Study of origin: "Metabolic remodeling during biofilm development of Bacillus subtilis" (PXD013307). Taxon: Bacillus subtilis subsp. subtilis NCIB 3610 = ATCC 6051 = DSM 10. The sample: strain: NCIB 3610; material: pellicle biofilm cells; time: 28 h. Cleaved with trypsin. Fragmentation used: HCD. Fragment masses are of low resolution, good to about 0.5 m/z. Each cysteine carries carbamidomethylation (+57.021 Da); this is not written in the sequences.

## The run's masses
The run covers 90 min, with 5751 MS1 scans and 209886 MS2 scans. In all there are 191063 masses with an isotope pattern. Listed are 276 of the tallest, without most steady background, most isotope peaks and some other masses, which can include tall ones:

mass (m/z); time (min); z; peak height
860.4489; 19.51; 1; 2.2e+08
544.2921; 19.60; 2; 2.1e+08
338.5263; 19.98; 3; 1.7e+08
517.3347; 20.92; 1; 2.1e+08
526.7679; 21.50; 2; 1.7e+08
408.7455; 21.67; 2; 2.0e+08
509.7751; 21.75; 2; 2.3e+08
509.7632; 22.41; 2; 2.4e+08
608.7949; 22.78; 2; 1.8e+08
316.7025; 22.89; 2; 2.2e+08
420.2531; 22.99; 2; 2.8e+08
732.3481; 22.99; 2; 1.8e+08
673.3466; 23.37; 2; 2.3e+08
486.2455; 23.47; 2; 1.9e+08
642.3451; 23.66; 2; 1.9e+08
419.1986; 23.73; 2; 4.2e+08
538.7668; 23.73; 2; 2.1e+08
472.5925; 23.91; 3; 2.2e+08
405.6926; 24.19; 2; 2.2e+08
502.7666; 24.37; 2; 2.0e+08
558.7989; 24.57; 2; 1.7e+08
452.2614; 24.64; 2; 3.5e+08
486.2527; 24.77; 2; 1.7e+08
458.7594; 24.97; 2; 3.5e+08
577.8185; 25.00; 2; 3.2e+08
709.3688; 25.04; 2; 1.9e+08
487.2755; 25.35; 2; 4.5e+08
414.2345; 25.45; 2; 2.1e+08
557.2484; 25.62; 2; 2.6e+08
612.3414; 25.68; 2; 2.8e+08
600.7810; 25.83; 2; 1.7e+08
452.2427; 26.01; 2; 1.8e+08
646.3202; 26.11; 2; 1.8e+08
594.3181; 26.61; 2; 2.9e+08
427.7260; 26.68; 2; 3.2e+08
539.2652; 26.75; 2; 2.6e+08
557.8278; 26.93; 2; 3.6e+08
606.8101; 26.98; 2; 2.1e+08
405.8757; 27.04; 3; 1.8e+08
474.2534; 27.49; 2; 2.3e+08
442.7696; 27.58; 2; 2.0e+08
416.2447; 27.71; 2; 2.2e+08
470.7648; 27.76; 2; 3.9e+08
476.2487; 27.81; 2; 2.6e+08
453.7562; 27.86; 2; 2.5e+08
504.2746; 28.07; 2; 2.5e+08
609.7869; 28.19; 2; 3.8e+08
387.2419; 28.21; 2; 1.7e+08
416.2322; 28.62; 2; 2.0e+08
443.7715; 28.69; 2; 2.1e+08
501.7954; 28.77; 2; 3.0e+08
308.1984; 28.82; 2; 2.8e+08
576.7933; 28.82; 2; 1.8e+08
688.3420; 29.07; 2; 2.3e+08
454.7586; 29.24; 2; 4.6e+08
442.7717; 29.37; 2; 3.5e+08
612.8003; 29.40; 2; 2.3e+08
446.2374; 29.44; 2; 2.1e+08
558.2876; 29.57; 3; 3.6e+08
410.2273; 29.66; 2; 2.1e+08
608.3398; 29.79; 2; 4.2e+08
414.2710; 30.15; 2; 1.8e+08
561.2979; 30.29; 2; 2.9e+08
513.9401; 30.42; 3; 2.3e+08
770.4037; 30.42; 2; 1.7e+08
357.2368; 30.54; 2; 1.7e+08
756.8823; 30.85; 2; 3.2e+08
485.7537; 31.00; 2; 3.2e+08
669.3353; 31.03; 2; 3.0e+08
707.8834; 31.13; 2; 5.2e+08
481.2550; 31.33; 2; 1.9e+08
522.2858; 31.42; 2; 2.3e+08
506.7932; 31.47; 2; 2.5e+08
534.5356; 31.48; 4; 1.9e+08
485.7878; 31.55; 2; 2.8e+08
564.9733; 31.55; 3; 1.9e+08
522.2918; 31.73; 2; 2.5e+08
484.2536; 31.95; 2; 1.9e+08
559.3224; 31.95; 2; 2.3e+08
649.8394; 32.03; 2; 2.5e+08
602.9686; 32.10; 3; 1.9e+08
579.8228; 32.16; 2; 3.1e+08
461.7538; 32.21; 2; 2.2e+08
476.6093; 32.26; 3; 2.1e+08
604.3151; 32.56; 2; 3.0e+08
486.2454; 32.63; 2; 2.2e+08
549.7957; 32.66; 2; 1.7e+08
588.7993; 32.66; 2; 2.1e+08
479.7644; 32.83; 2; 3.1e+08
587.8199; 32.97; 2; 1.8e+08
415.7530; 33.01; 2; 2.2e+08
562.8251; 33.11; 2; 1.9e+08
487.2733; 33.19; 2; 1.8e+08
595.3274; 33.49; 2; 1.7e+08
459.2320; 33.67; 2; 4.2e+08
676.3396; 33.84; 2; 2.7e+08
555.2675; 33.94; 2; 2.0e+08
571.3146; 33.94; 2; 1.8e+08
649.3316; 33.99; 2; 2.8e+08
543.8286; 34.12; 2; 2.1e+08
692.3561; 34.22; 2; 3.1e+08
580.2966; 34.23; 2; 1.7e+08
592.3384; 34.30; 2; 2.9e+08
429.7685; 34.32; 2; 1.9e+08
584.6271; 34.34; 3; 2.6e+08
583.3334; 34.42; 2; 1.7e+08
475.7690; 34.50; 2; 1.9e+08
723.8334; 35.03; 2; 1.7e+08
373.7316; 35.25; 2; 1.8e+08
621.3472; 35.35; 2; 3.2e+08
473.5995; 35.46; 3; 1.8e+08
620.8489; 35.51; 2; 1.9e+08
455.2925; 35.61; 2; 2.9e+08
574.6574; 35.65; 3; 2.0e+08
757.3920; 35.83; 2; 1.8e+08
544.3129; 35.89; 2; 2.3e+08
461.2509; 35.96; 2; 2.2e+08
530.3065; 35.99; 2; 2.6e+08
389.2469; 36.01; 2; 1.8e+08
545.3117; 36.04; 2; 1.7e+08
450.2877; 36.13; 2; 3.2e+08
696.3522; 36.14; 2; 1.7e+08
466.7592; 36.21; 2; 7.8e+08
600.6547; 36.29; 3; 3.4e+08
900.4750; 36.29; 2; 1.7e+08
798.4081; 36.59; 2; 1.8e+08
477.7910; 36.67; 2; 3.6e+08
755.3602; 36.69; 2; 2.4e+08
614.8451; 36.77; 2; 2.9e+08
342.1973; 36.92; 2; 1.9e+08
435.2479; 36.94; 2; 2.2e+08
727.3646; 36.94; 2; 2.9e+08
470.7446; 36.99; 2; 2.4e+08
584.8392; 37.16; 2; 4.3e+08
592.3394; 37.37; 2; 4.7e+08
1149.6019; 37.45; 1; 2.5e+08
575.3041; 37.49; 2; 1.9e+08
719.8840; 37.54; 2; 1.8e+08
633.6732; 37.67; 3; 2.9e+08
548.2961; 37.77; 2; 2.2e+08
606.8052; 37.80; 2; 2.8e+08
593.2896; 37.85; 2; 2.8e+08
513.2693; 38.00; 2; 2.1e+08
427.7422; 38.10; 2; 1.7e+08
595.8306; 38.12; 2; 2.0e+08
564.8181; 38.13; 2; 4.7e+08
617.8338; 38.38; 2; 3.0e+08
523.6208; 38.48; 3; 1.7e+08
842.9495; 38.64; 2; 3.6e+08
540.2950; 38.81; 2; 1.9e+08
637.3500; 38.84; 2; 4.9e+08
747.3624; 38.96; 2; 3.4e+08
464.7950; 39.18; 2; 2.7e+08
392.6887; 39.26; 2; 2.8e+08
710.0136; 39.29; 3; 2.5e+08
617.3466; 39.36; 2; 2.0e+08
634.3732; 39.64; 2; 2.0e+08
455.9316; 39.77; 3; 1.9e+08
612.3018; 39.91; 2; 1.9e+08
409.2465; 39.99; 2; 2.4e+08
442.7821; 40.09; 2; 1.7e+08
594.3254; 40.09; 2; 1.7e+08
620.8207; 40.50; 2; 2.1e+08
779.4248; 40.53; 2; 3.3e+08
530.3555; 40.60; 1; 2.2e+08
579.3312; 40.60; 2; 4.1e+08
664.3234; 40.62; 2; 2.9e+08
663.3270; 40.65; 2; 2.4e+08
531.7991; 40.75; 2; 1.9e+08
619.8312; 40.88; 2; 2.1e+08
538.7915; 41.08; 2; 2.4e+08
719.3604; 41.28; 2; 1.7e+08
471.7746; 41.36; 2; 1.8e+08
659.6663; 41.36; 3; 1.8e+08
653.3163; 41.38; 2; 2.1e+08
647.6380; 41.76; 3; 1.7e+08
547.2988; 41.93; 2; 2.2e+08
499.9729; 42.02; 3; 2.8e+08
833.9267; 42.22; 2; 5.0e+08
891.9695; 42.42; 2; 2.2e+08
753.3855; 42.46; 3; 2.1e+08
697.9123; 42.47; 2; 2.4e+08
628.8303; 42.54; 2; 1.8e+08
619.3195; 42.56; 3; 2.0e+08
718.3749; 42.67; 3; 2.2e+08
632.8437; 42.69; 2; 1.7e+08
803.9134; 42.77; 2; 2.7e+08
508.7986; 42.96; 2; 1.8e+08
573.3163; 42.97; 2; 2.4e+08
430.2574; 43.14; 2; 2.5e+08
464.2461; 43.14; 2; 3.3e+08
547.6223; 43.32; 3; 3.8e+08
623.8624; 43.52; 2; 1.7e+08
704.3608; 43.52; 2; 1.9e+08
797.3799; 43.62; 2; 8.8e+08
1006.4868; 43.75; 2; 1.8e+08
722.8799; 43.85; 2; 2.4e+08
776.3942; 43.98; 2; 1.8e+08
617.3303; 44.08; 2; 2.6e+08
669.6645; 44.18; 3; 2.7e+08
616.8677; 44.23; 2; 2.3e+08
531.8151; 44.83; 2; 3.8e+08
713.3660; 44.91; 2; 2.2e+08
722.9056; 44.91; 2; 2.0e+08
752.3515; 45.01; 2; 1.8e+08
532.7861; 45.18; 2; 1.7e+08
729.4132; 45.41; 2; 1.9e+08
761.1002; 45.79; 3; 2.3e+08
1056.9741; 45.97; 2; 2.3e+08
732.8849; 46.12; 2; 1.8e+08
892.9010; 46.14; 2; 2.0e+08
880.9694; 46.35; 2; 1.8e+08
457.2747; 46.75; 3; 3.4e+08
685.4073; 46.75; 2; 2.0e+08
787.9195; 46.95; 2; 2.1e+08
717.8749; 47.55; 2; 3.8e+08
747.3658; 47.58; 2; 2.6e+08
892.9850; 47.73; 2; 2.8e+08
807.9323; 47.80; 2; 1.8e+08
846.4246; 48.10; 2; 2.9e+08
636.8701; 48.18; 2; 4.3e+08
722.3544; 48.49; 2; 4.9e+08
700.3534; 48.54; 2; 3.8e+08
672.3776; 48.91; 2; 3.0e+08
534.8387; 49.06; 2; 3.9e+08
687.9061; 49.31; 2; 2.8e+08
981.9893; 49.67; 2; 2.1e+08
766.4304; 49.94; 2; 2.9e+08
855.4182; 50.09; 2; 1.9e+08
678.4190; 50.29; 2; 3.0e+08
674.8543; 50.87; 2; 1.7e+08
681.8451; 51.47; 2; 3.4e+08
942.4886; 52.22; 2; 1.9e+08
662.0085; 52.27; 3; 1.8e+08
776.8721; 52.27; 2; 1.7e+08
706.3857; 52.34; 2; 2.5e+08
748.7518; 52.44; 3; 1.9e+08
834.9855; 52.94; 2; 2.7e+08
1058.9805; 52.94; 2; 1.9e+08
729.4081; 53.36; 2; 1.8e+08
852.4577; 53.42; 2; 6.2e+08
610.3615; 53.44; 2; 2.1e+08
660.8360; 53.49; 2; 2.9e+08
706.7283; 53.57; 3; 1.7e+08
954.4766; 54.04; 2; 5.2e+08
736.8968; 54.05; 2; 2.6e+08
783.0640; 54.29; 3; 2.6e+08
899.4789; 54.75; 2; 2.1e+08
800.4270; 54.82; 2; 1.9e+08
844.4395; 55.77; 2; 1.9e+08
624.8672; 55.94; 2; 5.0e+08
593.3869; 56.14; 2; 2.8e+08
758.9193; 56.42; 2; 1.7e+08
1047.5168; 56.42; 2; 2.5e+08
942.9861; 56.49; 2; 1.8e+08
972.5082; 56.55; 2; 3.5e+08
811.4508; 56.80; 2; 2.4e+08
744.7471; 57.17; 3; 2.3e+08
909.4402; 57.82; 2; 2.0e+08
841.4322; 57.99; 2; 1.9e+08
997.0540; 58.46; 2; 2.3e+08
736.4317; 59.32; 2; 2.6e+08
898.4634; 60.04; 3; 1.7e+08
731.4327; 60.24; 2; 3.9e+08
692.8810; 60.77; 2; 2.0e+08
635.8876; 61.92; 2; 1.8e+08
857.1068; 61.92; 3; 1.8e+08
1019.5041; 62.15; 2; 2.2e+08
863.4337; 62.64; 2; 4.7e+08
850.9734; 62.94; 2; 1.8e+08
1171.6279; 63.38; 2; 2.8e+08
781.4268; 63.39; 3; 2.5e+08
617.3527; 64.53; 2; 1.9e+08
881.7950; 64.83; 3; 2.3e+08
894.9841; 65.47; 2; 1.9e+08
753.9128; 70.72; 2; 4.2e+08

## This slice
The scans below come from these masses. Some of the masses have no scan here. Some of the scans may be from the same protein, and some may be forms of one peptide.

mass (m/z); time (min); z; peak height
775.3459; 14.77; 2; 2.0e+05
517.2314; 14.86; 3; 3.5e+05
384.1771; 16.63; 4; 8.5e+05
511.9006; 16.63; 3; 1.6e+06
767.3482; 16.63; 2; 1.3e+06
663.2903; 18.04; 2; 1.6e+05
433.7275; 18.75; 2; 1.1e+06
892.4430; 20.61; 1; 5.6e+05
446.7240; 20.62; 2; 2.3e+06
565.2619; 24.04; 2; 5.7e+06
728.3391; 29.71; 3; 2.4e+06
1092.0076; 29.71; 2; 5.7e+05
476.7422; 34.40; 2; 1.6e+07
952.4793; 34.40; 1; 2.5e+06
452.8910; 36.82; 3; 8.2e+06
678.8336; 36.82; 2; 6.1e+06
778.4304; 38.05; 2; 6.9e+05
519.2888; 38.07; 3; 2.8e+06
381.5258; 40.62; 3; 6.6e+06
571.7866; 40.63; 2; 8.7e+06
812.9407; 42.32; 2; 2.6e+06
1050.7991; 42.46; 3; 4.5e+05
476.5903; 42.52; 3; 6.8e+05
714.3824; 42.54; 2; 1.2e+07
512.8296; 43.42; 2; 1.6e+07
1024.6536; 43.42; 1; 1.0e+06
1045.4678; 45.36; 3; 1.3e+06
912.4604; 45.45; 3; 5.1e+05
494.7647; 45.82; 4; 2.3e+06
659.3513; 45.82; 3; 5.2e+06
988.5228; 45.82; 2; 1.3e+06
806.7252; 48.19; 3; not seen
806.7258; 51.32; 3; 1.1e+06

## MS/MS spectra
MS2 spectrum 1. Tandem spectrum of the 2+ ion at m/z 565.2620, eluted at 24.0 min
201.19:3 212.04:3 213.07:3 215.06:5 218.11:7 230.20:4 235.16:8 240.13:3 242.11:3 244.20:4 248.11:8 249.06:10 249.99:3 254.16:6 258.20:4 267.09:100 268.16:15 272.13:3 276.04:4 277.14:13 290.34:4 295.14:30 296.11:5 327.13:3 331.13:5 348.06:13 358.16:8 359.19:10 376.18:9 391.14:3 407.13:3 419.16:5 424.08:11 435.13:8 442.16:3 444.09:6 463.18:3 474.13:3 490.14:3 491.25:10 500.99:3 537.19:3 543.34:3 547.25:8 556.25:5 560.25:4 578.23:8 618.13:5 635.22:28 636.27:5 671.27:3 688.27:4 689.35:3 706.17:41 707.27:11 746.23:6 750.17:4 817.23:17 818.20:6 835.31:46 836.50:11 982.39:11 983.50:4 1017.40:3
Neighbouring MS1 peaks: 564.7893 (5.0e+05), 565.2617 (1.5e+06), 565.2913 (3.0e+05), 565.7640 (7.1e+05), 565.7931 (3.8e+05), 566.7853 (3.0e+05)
Fragment assignments: 248.11 y2 | 376.18 y3 | 491.25 y4 | 578.23 y5 | 635.22 y6 | 706.17 y7 | 835.31 y8 | 982.39 y9 | 295.14 b2 | 424.08 b3 | 358.16 y3-H2O | 359.19 y3-NH3 | 474.13 y4-NH3 | 560.25 y5-H2O | 688.27 y7-H2O | 817.23 y8-H2O | 277.14 b2-H2O | 267.09 a2 | 556.25 parent-H2O++ | 636.27 y6 isotope | 707.27 y7 isotope | 836.50 y8 isotope
Call: FFEAGSDQTK
Estimated confidence: 99%
Protein: Valine--tRNA ligase (valS, Q05873)

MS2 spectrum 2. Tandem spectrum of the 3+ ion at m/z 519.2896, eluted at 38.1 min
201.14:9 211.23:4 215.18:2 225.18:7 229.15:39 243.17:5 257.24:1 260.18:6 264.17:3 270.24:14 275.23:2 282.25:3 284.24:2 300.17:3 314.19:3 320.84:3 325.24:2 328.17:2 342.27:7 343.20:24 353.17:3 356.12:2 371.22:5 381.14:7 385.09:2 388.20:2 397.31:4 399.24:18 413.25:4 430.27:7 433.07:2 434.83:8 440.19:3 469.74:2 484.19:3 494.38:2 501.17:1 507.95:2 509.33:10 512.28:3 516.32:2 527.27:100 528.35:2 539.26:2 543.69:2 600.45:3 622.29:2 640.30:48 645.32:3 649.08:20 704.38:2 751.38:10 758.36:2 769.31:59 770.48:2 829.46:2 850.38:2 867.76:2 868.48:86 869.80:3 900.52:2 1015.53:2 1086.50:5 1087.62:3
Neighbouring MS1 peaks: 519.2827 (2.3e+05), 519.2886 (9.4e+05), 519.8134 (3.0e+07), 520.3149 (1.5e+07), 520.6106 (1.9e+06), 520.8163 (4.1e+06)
Fragment assignments: 516.32 y4 | 645.32 y5 | 758.36 y6 | 829.46 y7 | 900.52 y8 | 1015.53 y9 | 1086.50 y10 | 600.45 y11++ | 649.08 y12++ | 260.18 b2 | 243.17 b2-NH3 | 1087.62 y10 isotope
Call: MQPLADAAIELQKK
Estimated confidence: 90%
Protein: Valine--tRNA ligase (valS, Q05873)

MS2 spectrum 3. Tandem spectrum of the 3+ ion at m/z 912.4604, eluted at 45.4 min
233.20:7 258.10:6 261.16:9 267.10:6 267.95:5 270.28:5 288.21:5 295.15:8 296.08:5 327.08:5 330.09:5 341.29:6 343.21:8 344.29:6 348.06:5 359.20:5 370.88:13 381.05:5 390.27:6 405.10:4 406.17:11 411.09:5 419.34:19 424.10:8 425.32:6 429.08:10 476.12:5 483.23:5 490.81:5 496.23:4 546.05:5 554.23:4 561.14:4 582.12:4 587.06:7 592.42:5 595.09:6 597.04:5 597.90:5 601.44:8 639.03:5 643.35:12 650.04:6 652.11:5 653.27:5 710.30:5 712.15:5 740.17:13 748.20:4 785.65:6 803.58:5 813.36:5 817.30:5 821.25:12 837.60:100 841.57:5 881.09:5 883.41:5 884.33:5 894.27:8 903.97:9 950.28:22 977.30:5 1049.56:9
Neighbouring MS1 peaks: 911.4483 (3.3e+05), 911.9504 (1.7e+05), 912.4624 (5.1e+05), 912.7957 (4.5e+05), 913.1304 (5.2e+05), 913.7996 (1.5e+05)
Fragment assignments: 643.35 y6 | 370.88 y7++ | 837.60 y8 | 419.34 y8++ | 1049.56 y10 | 295.15 b2 | 424.10 b3 | 950.28 b17++ | 406.17 b3-H2O | 267.10 a2 | 740.17 y7 or y14-NH3++
Call: FFEAGSDQTKEPYSVVIPPPNVTGR
Estimated confidence: 90%
Protein: Valine--tRNA ligase (valS, Q05873)

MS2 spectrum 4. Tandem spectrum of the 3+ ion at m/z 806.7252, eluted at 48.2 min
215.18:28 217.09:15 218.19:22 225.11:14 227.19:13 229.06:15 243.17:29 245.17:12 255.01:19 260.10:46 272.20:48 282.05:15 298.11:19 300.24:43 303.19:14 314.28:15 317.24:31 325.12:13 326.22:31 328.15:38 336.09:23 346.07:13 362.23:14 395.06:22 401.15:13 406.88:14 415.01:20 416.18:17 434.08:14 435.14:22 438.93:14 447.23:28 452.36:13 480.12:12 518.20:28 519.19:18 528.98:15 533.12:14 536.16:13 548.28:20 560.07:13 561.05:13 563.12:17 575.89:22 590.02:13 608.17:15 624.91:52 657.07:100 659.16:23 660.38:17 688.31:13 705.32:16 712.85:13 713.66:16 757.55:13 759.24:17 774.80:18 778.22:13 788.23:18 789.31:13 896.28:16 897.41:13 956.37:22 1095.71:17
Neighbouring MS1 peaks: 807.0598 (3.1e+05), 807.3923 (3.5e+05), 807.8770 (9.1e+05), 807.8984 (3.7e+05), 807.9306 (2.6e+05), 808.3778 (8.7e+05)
Fragment assignments: 218.19 y2 | 346.07 y3 | 447.23 y4 | 518.20 y5 | 688.31 y7 | 657.07 y13++ | 260.10 b2 | 317.24 b3 | 480.12 b4 | 328.15 y3-H2O
Call: MQGYDVLWLPGM[Oxidation]DHAGIATQAK
Estimated confidence: 99%
Protein: Valine--tRNA ligase (valS, Q05873)

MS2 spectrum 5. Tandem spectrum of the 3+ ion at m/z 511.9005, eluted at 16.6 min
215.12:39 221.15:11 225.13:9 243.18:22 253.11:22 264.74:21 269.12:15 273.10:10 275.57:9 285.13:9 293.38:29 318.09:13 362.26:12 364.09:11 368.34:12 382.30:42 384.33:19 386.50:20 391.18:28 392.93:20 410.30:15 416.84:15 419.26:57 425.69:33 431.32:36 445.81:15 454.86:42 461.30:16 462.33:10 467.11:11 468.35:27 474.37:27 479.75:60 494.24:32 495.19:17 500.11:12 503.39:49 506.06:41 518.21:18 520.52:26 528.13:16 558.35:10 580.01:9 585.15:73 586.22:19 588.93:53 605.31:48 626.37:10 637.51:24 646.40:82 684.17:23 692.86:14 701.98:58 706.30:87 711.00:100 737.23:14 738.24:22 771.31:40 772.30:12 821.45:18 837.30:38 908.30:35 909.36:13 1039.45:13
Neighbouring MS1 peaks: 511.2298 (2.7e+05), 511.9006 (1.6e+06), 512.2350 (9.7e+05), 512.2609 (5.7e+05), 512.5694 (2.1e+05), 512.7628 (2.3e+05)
Fragment assignments: 391.18 y3 | 528.13 y4 | 264.74 y4++ | 585.15 y5 | 684.17 y6 | 771.31 y7 | 386.50 y7++ | 908.30 y8 | 454.86 y8++ | 1039.45 y9 | 520.52 y9++ | 588.93 y10++ | 392.93 y10+++ | 646.40 y11++ | 431.32 y11+++ | 711.00 y12++ | 243.18 b2 | 626.37 b5 | 382.30 b6++ | 425.69 b7++ | 225.13 b2-H2O | 416.84 b7-H2O++ | 215.12 a2 | 506.06 parent-H2O+++ | 586.22 y5 isotope | 772.30 y7 isotope | 909.36 y8 isotope
Call: IEDHMHSVGHSER
Estimated confidence: 99%
Protein: Valine--tRNA ligase (valS, Q05873)

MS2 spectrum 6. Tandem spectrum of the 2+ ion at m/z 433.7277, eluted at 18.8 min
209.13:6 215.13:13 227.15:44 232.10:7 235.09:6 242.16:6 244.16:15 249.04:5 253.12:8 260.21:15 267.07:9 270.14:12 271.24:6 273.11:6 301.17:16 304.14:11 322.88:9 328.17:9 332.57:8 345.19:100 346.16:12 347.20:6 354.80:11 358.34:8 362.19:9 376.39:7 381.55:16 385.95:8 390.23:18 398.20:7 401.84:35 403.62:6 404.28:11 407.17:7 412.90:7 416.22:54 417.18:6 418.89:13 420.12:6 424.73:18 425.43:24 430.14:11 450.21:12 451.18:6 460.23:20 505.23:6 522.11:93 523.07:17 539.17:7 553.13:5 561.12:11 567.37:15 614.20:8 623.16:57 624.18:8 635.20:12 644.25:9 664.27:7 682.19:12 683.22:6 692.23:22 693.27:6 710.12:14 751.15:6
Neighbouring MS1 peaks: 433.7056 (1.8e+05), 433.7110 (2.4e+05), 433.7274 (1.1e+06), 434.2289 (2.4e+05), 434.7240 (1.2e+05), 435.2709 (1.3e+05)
Fragment assignments: 232.10 y2 | 345.19 y3 | 460.23 y4 | 623.16 y5 | 244.16 b2 | 407.17 b3 | 522.11 b4 | 635.20 b5 | 692.23 b6 | 328.17 y3-NH3 | 227.15 b2-NH3 | 505.23 b4-NH3 | 664.27 a6 | 390.23 y6++ or b3-NH3 | 424.73 parent-H2O++ | 523.07 b4 isotope | 624.18 y5 isotope | 693.27 b6 isotope
Call: SRYDLGR
Estimated confidence: 99%
Protein: Valine--tRNA ligase (valS, Q05873)

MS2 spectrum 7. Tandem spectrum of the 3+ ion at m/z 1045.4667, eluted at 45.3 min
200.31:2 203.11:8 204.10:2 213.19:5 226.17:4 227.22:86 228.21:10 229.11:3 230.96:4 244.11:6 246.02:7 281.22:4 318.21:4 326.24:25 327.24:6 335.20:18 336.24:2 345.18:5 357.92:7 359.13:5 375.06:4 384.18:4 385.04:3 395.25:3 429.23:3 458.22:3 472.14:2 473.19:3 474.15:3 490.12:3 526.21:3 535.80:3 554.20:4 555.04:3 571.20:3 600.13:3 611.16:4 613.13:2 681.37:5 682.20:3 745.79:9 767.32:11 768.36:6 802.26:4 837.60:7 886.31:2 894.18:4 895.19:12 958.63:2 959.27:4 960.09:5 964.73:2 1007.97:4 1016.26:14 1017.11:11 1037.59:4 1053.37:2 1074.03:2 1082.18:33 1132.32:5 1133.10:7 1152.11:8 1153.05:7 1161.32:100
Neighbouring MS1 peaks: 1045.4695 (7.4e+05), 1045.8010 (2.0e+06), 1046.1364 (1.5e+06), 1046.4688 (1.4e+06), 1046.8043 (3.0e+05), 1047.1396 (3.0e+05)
Fragment assignments: 335.20 y2 | 611.16 y4 | 767.32 y5 | 745.79 y11++ | 837.60 y13++ | 1016.26 y16++ | 227.22 b2 | 326.24 b3 | 571.20 b5 | 768.36 y5 isotope
Call: ILVMNEDGTMNENALQYQGMDRFECR
Estimated confidence: 99%
Protein: Valine--tRNA ligase (valS, Q05873)

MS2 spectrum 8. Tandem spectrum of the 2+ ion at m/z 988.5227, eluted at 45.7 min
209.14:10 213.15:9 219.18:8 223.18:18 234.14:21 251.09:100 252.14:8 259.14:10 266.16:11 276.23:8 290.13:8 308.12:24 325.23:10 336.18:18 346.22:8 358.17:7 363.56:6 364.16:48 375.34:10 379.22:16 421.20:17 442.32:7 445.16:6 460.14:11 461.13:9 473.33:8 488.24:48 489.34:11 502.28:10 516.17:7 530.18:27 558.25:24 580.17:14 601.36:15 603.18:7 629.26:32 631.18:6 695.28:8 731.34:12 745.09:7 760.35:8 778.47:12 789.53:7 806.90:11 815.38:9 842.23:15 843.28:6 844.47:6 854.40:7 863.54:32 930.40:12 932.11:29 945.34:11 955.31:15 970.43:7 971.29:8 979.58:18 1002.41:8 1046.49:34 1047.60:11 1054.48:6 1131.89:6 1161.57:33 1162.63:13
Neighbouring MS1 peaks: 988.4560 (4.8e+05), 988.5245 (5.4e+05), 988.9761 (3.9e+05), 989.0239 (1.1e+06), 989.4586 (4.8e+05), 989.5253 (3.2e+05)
Fragment assignments: 276.23 y2 | 488.24 y4 | 603.18 y5 | 731.34 y6 | 844.47 y7 | 945.34 y8 | 473.33 y8++ | 1046.49 y9 | 1161.57 y10 | 778.47 y13++ | 806.90 y14++ | 863.54 y15++ | 932.11 y16++ | 251.09 b2 | 364.16 b3 | 421.20 b4 | 558.25 b5 | 629.26 b6 | 815.38 b7 | 930.40 b8 | 516.17 b9++ | 259.14 y2-NH3 | 358.17 y3-NH3 | 854.40 y15-H2O++ | 346.22 b3-H2O | 223.18 a2 | 336.18 a3 | 530.18 a5 | 601.36 a6 | 979.58 parent-H2O++ | 489.34 y4 isotope | 1047.60 y9 isotope | 1162.63 y10 isotope
Call: LHLGHAWDTTLQDIVTR
Estimated confidence: 99%
Protein: Valine--tRNA ligase (valS, Q05873)

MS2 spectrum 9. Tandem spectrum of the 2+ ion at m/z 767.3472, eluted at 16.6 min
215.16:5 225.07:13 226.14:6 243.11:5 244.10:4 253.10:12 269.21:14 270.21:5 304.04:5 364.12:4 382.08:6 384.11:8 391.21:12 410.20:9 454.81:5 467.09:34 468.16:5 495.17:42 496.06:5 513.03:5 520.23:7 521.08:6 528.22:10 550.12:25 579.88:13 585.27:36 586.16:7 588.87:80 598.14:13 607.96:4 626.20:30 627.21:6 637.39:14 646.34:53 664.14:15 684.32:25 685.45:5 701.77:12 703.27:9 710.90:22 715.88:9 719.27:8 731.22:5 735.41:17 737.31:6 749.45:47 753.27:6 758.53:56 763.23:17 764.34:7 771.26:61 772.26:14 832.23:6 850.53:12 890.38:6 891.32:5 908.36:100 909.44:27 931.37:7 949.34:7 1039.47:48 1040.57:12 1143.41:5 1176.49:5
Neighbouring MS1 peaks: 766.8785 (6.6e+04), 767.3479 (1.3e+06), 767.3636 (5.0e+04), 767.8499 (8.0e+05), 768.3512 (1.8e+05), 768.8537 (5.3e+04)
Same neutral mass as scan 5, at another charge and at about the same time. The peaks in common include that scan's y7, y8, y8++, y9, y9++, y10++, y11++ and y12++.
Fragment assignments: 304.04 y2 | 391.21 y3 | 528.22 y4 | 585.27 y5 | 684.32 y6 | 771.26 y7 | 908.36 y8 | 454.81 y8++ | 1039.47 y9 | 520.23 y9++ | 1176.49 y10 | 588.87 y10++ | 646.34 y11++ | 710.90 y12++ | 243.11 b2 | 495.17 b4 | 626.20 b5 | 763.23 b6 | 382.08 b6++ | 949.34 b8 | 1143.41 b10 | 753.27 y7-H2O | 890.38 y8-H2O | 579.88 y10-H2O++ | 637.39 y11-H2O++ | 701.77 y12-H2O++ | 225.07 b2-H2O | 832.23 b7-H2O | 931.37 b8-H2O | 215.16 a2 | 467.09 a4 | 598.14 a5 | 758.53 parent-H2O++ | 496.06 b4 isotope | 586.16 y5 isotope | 627.21 b5 isotope | 685.45 y6 isotope | 764.34 b6 isotope | 772.26 y7 isotope | 909.44 y8 isotope | 1040.57 y9 isotope
Call: IEDHMHSVGHSER
Estimated confidence: 99%
Protein: Valine--tRNA ligase (valS, Q05873)

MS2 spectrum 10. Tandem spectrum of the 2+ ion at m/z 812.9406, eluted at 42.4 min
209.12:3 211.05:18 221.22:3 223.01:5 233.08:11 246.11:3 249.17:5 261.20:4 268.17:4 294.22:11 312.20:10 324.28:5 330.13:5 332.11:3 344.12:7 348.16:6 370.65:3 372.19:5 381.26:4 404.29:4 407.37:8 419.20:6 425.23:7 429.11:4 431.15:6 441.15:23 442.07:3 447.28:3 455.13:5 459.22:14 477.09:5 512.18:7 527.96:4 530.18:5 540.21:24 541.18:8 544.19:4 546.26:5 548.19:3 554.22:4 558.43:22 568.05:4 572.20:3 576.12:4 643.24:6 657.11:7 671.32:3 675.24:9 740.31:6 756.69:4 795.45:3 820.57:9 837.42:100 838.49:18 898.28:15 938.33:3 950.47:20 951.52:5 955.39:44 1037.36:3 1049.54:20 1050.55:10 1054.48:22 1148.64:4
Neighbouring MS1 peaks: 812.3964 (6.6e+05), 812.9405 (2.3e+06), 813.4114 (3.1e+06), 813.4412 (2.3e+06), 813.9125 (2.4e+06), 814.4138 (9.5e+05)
Compared with scan 3, the neutral mass is about 1110.49 Da lighter. The peaks in common include that scan's y6, y7++, y8, y8++ and y10.
Fragment assignments: 546.26 y5 | 643.24 y6 | 740.31 y7 | 370.65 y7++ | 837.42 y8 | 419.20 y8++ | 950.47 y9 | 1049.54 y10 | 1148.64 y11 | 477.09 b4 | 576.12 b5 | 675.24 b6 | 209.12 b2-H2O | 372.19 b3-H2O | 459.22 b4-H2O | 548.19 a5 | 838.49 y8 isotope | 951.52 y9 isotope | 1050.55 y10 isotope
Call: EPYSVVIPPPNVTGR
Estimated confidence: 99%
Protein: Valine--tRNA ligase (valS, Q05873)

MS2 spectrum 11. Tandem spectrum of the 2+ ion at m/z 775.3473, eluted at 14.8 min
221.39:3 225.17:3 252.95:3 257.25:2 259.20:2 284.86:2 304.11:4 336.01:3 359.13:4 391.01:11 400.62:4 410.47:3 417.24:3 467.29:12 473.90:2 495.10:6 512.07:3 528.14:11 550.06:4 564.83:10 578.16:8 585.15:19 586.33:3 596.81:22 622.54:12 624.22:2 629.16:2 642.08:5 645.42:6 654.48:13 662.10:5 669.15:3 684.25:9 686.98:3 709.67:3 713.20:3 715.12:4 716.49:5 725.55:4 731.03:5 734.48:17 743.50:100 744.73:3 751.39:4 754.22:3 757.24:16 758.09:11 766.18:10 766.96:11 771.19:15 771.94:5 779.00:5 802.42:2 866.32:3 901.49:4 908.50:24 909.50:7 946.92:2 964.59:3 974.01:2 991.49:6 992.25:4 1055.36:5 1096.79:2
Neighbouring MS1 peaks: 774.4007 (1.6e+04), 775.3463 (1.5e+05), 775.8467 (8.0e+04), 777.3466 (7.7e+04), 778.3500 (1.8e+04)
Compared with scan 9, this peptide measures about 16.00 Da heavier. The peaks in common include that scan's b4, y2, y3, y4, y5, y6, y7 and y8. Moved by the same mass, divided by the ion's charge: that scan's b5 to 642.08, y9 to 1055.36, y10++ to 596.81, y11++ to 654.48.
Fragment assignments: 304.11 y2 | 391.01 y3 | 528.14 y4 | 585.15 y5 | 684.25 y6 | 771.19 y7 | 908.50 y8 | 1055.36 y9 | 596.81 y10++ | 654.48 y11++ | 495.10 b4 | 642.08 b5 | 866.32 b7 | 754.22 y7-NH3 | 624.22 b5-H2O | 766.18 parent-H2O++ | 586.33 y5 isotope | 909.50 y8 isotope
Call: IEDHM[Oxidation]HSVGHSER
Estimated confidence: 99%
Protein: Valine--tRNA ligase (valS, Q05873)

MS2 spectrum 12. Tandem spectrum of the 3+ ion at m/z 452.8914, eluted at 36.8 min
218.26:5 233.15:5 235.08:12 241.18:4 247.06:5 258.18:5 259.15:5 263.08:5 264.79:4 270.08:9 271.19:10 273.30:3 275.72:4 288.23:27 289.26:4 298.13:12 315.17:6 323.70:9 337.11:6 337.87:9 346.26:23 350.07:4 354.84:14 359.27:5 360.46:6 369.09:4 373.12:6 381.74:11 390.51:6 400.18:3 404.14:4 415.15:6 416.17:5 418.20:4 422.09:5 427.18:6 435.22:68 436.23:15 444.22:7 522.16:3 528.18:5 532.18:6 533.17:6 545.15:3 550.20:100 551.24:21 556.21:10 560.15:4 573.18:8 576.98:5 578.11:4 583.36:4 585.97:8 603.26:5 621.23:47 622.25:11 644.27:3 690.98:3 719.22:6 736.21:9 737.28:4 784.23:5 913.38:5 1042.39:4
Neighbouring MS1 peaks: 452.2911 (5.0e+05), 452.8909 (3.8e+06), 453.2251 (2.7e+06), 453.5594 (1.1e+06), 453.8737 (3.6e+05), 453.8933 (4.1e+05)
Fragment assignments: 288.23 y2 | 435.22 y3 | 550.20 y4 | 621.23 y5 | 784.23 y6 | 913.38 y7 | 1042.39 y8 | 585.97 y9++ | 315.17 b2 | 444.22 b3 | 573.18 b4 | 736.21 b5 | 404.14 b6++ | 270.08 y2-H2O | 271.19 y2-NH3 | 418.20 y3-NH3 | 532.18 y4-H2O | 603.26 y5-H2O | 298.13 b2-NH3 | 556.21 b4-NH3 | 436.23 y3 isotope | 551.24 y4 isotope | 622.25 y5 isotope | 737.28 b5 isotope
Call: WKEEYADFIR
Estimated confidence: 99%
Protein: Valine--tRNA ligase (valS, Q05873)

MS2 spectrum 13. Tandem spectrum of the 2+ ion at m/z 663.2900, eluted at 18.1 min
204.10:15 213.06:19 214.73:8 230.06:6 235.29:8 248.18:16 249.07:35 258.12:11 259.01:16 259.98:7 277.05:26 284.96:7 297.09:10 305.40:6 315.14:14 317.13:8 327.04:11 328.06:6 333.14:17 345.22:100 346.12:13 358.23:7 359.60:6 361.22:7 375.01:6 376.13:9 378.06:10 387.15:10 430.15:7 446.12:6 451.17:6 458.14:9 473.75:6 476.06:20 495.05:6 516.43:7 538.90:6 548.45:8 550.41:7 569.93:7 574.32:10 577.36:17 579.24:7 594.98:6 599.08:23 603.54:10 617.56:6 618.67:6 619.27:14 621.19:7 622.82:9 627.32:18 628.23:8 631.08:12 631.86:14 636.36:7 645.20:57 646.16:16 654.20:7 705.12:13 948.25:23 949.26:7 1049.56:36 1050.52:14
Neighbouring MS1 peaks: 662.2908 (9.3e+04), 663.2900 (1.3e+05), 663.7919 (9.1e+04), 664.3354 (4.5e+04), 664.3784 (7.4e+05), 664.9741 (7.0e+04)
Fragment assignments: 248.18 y2 | 345.22 y3 | 476.06 y4 | 577.36 y5 | 705.12 y6 | 948.25 y8 | 1049.56 y9 | 277.05 b2 | 378.06 b3 | 621.19 b5 | 230.06 y2-H2O | 458.14 y4-H2O | 259.01 b2-H2O | 249.07 a2 | 949.26 y8 isotope | 1050.52 y9 isotope
Call: M[Oxidation]ETNEQTMPTK
Estimated confidence: 99%
Protein: Valine--tRNA ligase (valS, Q05873)

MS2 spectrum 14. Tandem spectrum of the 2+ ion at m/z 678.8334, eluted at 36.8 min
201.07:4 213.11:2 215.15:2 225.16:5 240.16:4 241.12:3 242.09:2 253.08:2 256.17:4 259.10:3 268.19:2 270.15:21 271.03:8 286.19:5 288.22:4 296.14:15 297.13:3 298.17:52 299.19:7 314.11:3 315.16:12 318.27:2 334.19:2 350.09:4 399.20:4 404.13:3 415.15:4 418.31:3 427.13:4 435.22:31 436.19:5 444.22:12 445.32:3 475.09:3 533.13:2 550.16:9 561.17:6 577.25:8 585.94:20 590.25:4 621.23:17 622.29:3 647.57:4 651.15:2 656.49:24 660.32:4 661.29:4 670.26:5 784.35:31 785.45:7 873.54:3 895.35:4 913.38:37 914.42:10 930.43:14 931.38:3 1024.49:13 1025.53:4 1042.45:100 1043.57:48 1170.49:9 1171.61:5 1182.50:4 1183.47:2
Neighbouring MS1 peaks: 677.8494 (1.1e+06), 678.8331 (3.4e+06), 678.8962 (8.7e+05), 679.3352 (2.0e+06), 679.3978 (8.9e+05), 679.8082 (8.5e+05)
The same neutral mass as scan 12, at another charge and at about the same time. Shared peaks include scan 12's y2, y3, y4, y5, y6, y7, y8 and y9++.
Fragment assignments: 288.22 y2 | 435.22 y3 | 550.16 y4 | 621.23 y5 | 784.35 y6 | 913.38 y7 | 1042.45 y8 | 1170.49 y9 | 585.94 y9++ | 315.16 b2 | 444.22 b3 | 1182.50 b9 | 270.15 y2-H2O | 533.13 y4-NH3 | 895.35 y7-H2O | 1024.49 y8-H2O | 298.17 b2-NH3 | 427.13 b3-NH3 | 436.19 y3 isotope | 445.32 b3 isotope | 622.29 y5 isotope | 785.45 y6 isotope | 914.42 y7 isotope | 1025.53 y8-H2O isotope | 1043.57 y8 isotope | 1171.61 y9 isotope | 1183.47 b9 isotope
Call: WKEEYADFIR
Estimated confidence: 99%
Protein: Valine--tRNA ligase (valS, Q05873)

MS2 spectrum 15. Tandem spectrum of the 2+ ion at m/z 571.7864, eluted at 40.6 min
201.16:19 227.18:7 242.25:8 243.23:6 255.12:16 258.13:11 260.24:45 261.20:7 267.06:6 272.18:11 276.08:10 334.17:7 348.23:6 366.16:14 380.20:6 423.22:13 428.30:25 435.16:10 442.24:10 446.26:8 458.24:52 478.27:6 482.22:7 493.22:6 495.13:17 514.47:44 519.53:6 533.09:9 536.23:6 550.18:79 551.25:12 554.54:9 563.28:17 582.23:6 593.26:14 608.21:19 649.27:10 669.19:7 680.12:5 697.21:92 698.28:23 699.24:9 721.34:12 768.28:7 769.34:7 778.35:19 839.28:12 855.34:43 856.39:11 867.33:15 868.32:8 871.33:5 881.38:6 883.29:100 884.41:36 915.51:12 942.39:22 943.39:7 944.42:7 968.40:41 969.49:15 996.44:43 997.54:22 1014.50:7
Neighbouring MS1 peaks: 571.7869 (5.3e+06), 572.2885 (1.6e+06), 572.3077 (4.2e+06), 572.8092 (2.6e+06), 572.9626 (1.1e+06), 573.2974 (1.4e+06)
Fragment assignments: 260.24 y2 | 446.26 y3 | 593.26 y4 | 871.33 y6 | 514.47 y7++ | 272.18 b2 | 435.16 b3 | 550.18 b4 | 697.21 b5 | 883.29 b6 | 442.24 b6++ | 996.44 b7 | 428.30 y3-H2O | 255.12 b2-NH3 | 533.09 b4-NH3 | 680.12 b5-NH3 | 669.19 a5 | 551.25 b4 isotope | 698.28 b5 isotope | 884.41 b6 isotope | 997.54 b7 isotope
Call: DRYDFWLK
Estimated confidence: 99%
Protein: Valine--tRNA ligase (valS, Q05873)

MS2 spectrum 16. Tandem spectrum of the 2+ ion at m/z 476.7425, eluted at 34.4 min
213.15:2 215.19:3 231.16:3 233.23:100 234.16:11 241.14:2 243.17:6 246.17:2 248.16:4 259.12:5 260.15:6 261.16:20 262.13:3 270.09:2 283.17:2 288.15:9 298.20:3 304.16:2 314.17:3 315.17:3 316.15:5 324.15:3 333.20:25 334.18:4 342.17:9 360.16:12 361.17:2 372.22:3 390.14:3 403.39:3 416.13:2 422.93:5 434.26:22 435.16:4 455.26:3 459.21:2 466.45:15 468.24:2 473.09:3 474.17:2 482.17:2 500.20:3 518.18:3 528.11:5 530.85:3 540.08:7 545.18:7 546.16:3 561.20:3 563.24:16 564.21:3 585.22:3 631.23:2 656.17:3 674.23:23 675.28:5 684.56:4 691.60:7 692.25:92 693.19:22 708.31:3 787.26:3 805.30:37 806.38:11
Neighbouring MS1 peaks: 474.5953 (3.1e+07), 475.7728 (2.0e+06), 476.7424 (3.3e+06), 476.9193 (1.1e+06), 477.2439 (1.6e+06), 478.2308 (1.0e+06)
Fragment assignments: 333.20 y2 | 434.26 y3 | 563.24 y4 | 692.25 y5 | 805.30 y6 | 261.16 b2 | 390.14 b3 | 806.38 b6 | 315.17 y2-H2O | 316.15 y2-NH3 | 674.23 y5-H2O | 243.17 b2-H2O | 372.22 b3-H2O | 233.23 a2 | 435.16 y3 isotope | 564.21 y4 isotope | 693.19 y5 isotope
Call: FLEETWK
Estimated confidence: 99%
Protein: Valine--tRNA ligase (valS, Q05873)

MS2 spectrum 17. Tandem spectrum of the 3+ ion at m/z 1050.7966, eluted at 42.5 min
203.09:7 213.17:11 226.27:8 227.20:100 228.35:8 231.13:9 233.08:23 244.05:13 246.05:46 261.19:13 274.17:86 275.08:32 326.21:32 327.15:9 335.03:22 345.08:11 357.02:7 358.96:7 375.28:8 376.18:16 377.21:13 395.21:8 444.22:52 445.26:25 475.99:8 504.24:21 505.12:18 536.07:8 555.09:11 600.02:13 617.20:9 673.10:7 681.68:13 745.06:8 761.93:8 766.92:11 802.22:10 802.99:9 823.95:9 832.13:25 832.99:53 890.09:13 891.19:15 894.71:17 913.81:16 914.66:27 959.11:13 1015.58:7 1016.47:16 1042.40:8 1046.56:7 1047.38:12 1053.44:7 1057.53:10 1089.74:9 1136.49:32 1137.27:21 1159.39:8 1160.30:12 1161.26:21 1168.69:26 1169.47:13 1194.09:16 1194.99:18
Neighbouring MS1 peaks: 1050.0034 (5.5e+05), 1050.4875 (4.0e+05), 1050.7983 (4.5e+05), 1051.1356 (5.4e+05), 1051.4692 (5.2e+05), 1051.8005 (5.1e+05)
Compared with scan 7, the neutral mass is about 15.99 Da heavier. The peaks in common include scan 7's b2, b3 and y2.
Fragment assignments: 335.03 y2 | 600.02 y9++ | 894.71 y14++ | 959.11 y15++ | 1089.74 y17++ | 1168.69 y19++ | 227.20 b2 | 326.21 b3 | 1053.44 y8-NH3
Call: ILVMNEDGTM[Oxidation]NENALQYQGMDRFECR
Estimated confidence: 70%
Close rivals: ILVM[Oxidation]NEDGTMNENALQYQGMDRFECR (30%)
The fragments leave the site open.
Protein: Valine--tRNA ligase (valS, Q05873)

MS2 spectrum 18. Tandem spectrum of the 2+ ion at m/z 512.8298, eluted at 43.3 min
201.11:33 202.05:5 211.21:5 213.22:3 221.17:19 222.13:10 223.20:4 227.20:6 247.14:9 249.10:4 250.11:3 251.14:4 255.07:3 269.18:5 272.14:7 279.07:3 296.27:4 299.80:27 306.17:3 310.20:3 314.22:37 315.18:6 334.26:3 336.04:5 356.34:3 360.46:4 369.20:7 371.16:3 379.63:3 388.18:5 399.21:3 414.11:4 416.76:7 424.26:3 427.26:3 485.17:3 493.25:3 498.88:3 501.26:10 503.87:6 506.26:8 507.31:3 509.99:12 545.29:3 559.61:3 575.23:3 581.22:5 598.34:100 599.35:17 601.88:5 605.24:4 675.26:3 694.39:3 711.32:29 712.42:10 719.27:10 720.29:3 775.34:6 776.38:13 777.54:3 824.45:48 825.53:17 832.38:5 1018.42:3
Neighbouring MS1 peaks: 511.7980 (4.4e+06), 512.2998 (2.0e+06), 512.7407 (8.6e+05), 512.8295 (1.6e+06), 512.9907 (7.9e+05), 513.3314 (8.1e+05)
Fragment assignments: 388.18 y3 | 501.26 y4 | 251.14 y4++ | 598.34 y5 | 299.80 y5++ | 711.32 y6 | 824.45 y7 | 201.11 b2 | 314.22 b3 | 427.26 b4 | 272.14 y2-NH3 | 371.16 y3-NH3 | 694.39 y6-NH3 | 506.26 b5-H2O | 507.31 b5-H2O isotope | 599.35 y5 isotope | 712.42 y6 isotope | 825.53 y7 isotope
Call: TVILPIVNR
Estimated confidence: 99%
Protein: Valine--tRNA ligase (valS, Q05873)

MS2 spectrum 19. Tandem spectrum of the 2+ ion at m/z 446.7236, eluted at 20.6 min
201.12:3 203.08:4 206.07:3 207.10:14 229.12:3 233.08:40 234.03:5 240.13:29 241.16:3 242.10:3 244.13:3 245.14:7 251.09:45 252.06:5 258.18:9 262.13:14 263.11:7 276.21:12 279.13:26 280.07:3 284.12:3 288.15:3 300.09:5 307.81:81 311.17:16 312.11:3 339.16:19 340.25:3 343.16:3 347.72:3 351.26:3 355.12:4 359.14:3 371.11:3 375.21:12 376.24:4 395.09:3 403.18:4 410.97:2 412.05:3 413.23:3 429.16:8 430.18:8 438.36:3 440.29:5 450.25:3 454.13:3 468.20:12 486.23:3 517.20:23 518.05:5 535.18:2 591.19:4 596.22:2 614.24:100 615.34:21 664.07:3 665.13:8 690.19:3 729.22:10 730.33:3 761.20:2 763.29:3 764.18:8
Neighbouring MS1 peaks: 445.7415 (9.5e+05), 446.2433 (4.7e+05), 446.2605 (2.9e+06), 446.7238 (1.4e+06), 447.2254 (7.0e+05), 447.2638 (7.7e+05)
Fragment assignments: 276.21 y2 | 375.21 y3 | 517.20 y5 | 614.24 y6 | 307.81 y6++ | 729.22 y7 | 279.13 b2 | 258.18 y2-H2O | 596.22 y6-H2O | 251.09 a2 | 429.16 b4-H2O or y4-NH3 | 615.34 y6 isotope | 730.33 y7 isotope
Call: YDPAAVEK
Estimated confidence: 99%
Protein: Valine--tRNA ligase (valS, Q05873)

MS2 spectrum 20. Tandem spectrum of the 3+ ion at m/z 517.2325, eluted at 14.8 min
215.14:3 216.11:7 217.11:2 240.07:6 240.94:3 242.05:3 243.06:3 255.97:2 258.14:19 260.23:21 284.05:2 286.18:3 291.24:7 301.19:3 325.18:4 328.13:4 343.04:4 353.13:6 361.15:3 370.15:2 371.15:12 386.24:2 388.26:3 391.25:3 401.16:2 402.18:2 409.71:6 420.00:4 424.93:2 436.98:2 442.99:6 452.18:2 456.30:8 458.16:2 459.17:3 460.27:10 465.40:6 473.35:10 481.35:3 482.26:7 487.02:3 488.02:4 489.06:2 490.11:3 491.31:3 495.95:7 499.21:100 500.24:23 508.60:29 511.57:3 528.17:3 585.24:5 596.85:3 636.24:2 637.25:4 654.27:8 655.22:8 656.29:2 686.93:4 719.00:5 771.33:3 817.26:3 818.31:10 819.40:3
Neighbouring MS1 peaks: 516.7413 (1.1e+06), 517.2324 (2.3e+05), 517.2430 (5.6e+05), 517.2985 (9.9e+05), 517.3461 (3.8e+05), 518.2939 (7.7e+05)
The same neutral mass as scan 11, in a different charge state and at about the same time. The peaks in common include scan 11's y3, y5, y7 and y11++.
Fragment assignments: 391.25 y3 | 585.24 y5 | 771.33 y7 | 258.14 y7+++ | 654.27 y11++ | 243.06 b2 | 215.14 a2
Call: IEDHM[Oxidation]HSVGHSER
Estimated confidence: 90%
Protein: Valine--tRNA ligase (valS, Q05873)

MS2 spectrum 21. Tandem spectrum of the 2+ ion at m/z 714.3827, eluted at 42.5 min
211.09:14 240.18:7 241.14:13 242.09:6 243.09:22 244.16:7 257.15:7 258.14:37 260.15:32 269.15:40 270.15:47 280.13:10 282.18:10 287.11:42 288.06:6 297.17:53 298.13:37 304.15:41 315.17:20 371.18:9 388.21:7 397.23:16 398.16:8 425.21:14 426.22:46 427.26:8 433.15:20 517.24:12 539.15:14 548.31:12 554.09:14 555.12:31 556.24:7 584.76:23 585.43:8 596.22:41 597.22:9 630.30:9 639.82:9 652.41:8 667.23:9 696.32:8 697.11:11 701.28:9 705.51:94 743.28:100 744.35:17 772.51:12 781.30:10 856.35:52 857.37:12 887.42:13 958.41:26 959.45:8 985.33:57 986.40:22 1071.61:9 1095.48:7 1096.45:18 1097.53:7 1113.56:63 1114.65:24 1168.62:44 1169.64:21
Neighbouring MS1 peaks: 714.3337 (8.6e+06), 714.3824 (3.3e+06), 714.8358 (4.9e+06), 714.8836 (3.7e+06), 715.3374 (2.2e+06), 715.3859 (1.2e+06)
Against scan 2, the neutral mass is about 128.10 Da lighter. The peaks in common include that scan's b2. Shifted by that mass: that scan's y4 to 388.21 (y3 here), y5 to 517.24 (y4 here), y6 to 630.30 (y5 here), y7 to 701.28 (y6 here), y8 to 772.51 (y7 here).
Fragment assignments: 388.21 y3 | 517.24 y4 | 630.30 y5 | 701.28 y6 | 772.51 y7 | 887.42 y8 | 958.41 y9 | 1071.61 y10 | 1168.62 y11 | 584.76 y11++ | 260.15 b2 | 257.15 y2-H2O | 371.18 y3-NH3 | 243.09 b2-NH3 | 781.30 b8-NH3 | 705.51 parent-H2O++ | 959.45 y9 isotope | 1169.64 y11 isotope
Call: MQPLADAAIELQK
Estimated confidence: 99%
Protein: Valine--tRNA ligase (valS, Q05873)

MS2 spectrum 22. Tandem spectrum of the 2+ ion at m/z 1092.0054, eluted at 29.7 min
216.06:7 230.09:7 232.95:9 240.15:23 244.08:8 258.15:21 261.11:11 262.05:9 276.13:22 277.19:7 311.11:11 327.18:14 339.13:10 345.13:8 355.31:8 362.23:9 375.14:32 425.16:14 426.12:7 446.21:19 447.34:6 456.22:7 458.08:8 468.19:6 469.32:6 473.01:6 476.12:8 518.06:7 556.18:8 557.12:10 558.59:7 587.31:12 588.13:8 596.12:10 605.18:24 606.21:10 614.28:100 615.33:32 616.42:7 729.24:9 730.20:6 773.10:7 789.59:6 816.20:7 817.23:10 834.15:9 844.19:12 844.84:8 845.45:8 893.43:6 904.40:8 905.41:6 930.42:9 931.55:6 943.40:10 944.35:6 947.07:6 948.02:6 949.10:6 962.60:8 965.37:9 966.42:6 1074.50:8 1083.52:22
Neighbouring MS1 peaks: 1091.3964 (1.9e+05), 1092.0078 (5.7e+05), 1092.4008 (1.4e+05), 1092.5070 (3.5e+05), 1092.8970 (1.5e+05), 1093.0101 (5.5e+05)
Compared with scan 19, this peptide measures about 1290.56 Da heavier. Shared peaks include that scan's y2, y3, y6 and y7.
Fragment assignments: 276.13 y2 | 375.14 y3 | 446.21 y4 | 614.28 y6 | 729.24 y7 | 261.11 b2 | 362.23 b3 | 476.12 b4 | 605.18 b5 | 965.37 b8 | 258.15 y2-H2O | 458.08 b4-H2O | 587.31 b5-H2O | 816.20 b7-H2O | 817.23 b7-NH3 | 232.95 a2 | 447.34 y4 isotope | 606.21 b5 isotope | 615.33 y6 isotope | 966.42 b8 isotope
Call: METNEQTMPTKYDPAAVEK
Estimated confidence: 99%
Protein: Valine--tRNA ligase (valS, Q05873)

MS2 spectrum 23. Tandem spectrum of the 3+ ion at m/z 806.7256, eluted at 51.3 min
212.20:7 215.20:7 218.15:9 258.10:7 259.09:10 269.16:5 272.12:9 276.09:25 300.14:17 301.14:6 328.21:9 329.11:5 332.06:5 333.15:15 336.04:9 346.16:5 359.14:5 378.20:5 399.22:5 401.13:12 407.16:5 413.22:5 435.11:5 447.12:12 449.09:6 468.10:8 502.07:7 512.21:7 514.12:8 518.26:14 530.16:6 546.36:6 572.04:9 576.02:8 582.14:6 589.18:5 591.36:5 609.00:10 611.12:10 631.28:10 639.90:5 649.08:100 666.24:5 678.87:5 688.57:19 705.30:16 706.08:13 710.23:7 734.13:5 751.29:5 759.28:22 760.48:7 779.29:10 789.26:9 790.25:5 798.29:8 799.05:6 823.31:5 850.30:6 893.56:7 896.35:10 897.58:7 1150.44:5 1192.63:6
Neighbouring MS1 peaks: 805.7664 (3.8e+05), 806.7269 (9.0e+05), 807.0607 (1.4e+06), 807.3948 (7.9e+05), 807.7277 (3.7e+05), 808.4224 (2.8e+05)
The same precursor as scan 4, but 3 min later. A modification may sit on another residue here, which would move the fragments between the two sites. The peaks in common include scan 4's y2, y3, y4, y5 and y7.
Fragment assignments: 218.15 y2 | 346.16 y3 | 447.12 y4 | 518.26 y5 | 631.28 y6 | 688.57 y7 | 759.28 y8 | 896.35 y9 | 572.04 y11++ | 649.08 y13++ | 705.30 y14++ | 798.29 y15++ | 276.09 b2 | 333.15 b3 | 611.12 b5 | 710.23 b6 | 823.31 b7 | 328.21 y3-H2O | 258.10 b2-H2O | 259.09 b2-NH3
Call: M[Oxidation]QGYDVLWLPGMDHAGIATQAK
Estimated confidence: 99%
Protein: Valine--tRNA ligase (valS, Q05873)

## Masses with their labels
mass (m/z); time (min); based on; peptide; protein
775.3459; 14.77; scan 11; IEDHM[Oxidation]HSVGHSER; valS
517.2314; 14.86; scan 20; IEDHM[Oxidation]HSVGHSER; valS
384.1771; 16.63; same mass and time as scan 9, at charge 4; IEDHMHSVGHSER; valS
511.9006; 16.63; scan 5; IEDHMHSVGHSER; valS
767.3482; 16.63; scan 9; IEDHMHSVGHSER; valS
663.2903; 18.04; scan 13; M[Oxidation]ETNEQTMPTK; valS
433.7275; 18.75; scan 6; SRYDLGR; valS
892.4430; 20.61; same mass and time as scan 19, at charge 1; YDPAAVEK; valS
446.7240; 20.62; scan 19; YDPAAVEK; valS
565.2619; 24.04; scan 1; FFEAGSDQTK; valS
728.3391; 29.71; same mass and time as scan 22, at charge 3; METNEQTMPTKYDPAAVEK; valS
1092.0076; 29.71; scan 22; METNEQTMPTKYDPAAVEK; valS
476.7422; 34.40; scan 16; FLEETWK; valS
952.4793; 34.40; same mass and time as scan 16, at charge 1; FLEETWK; valS
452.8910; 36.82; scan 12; WKEEYADFIR; valS
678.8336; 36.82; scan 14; WKEEYADFIR; valS
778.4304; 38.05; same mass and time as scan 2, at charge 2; MQPLADAAIELQKK; valS
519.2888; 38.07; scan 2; MQPLADAAIELQKK; valS
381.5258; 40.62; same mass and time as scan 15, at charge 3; DRYDFWLK; valS
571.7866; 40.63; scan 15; DRYDFWLK; valS
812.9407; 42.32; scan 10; EPYSVVIPPPNVTGR; valS
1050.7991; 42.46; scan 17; ILVMNEDGTM[Oxidation]NENALQYQGMDRFECR (site uncertain); valS
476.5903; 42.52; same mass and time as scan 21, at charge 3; MQPLADAAIELQK; valS
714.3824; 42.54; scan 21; MQPLADAAIELQK; valS
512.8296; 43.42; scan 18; TVILPIVNR; valS
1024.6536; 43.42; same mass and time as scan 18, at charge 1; TVILPIVNR; valS
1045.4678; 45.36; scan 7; ILVMNEDGTMNENALQYQGMDRFECR; valS
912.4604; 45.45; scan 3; FFEAGSDQTKEPYSVVIPPPNVTGR; valS
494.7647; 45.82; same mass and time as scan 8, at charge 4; LHLGHAWDTTLQDIVTR; valS
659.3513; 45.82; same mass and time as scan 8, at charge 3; LHLGHAWDTTLQDIVTR; valS
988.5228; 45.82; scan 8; LHLGHAWDTTLQDIVTR; valS
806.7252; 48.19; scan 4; MQGYDVLWLPGM[Oxidation]DHAGIATQAK; valS
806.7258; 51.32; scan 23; M[Oxidation]QGYDVLWLPGMDHAGIATQAK; valS

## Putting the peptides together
- Scans 1, 2, 3, 4, 5, 6, 7, 8, 9, 10, 11, 12, 13, 14, 15, 16, 17, 18, 19, 20, 21, 22 and 23: 17 peptides of Valine--tRNA ligase (valS, Q05873). These scans cover residues 1-27, 30-71, 75-96, 107-113, 116-132, 249-257, 298-323, 339-351 and 368-381 of its 880 residues.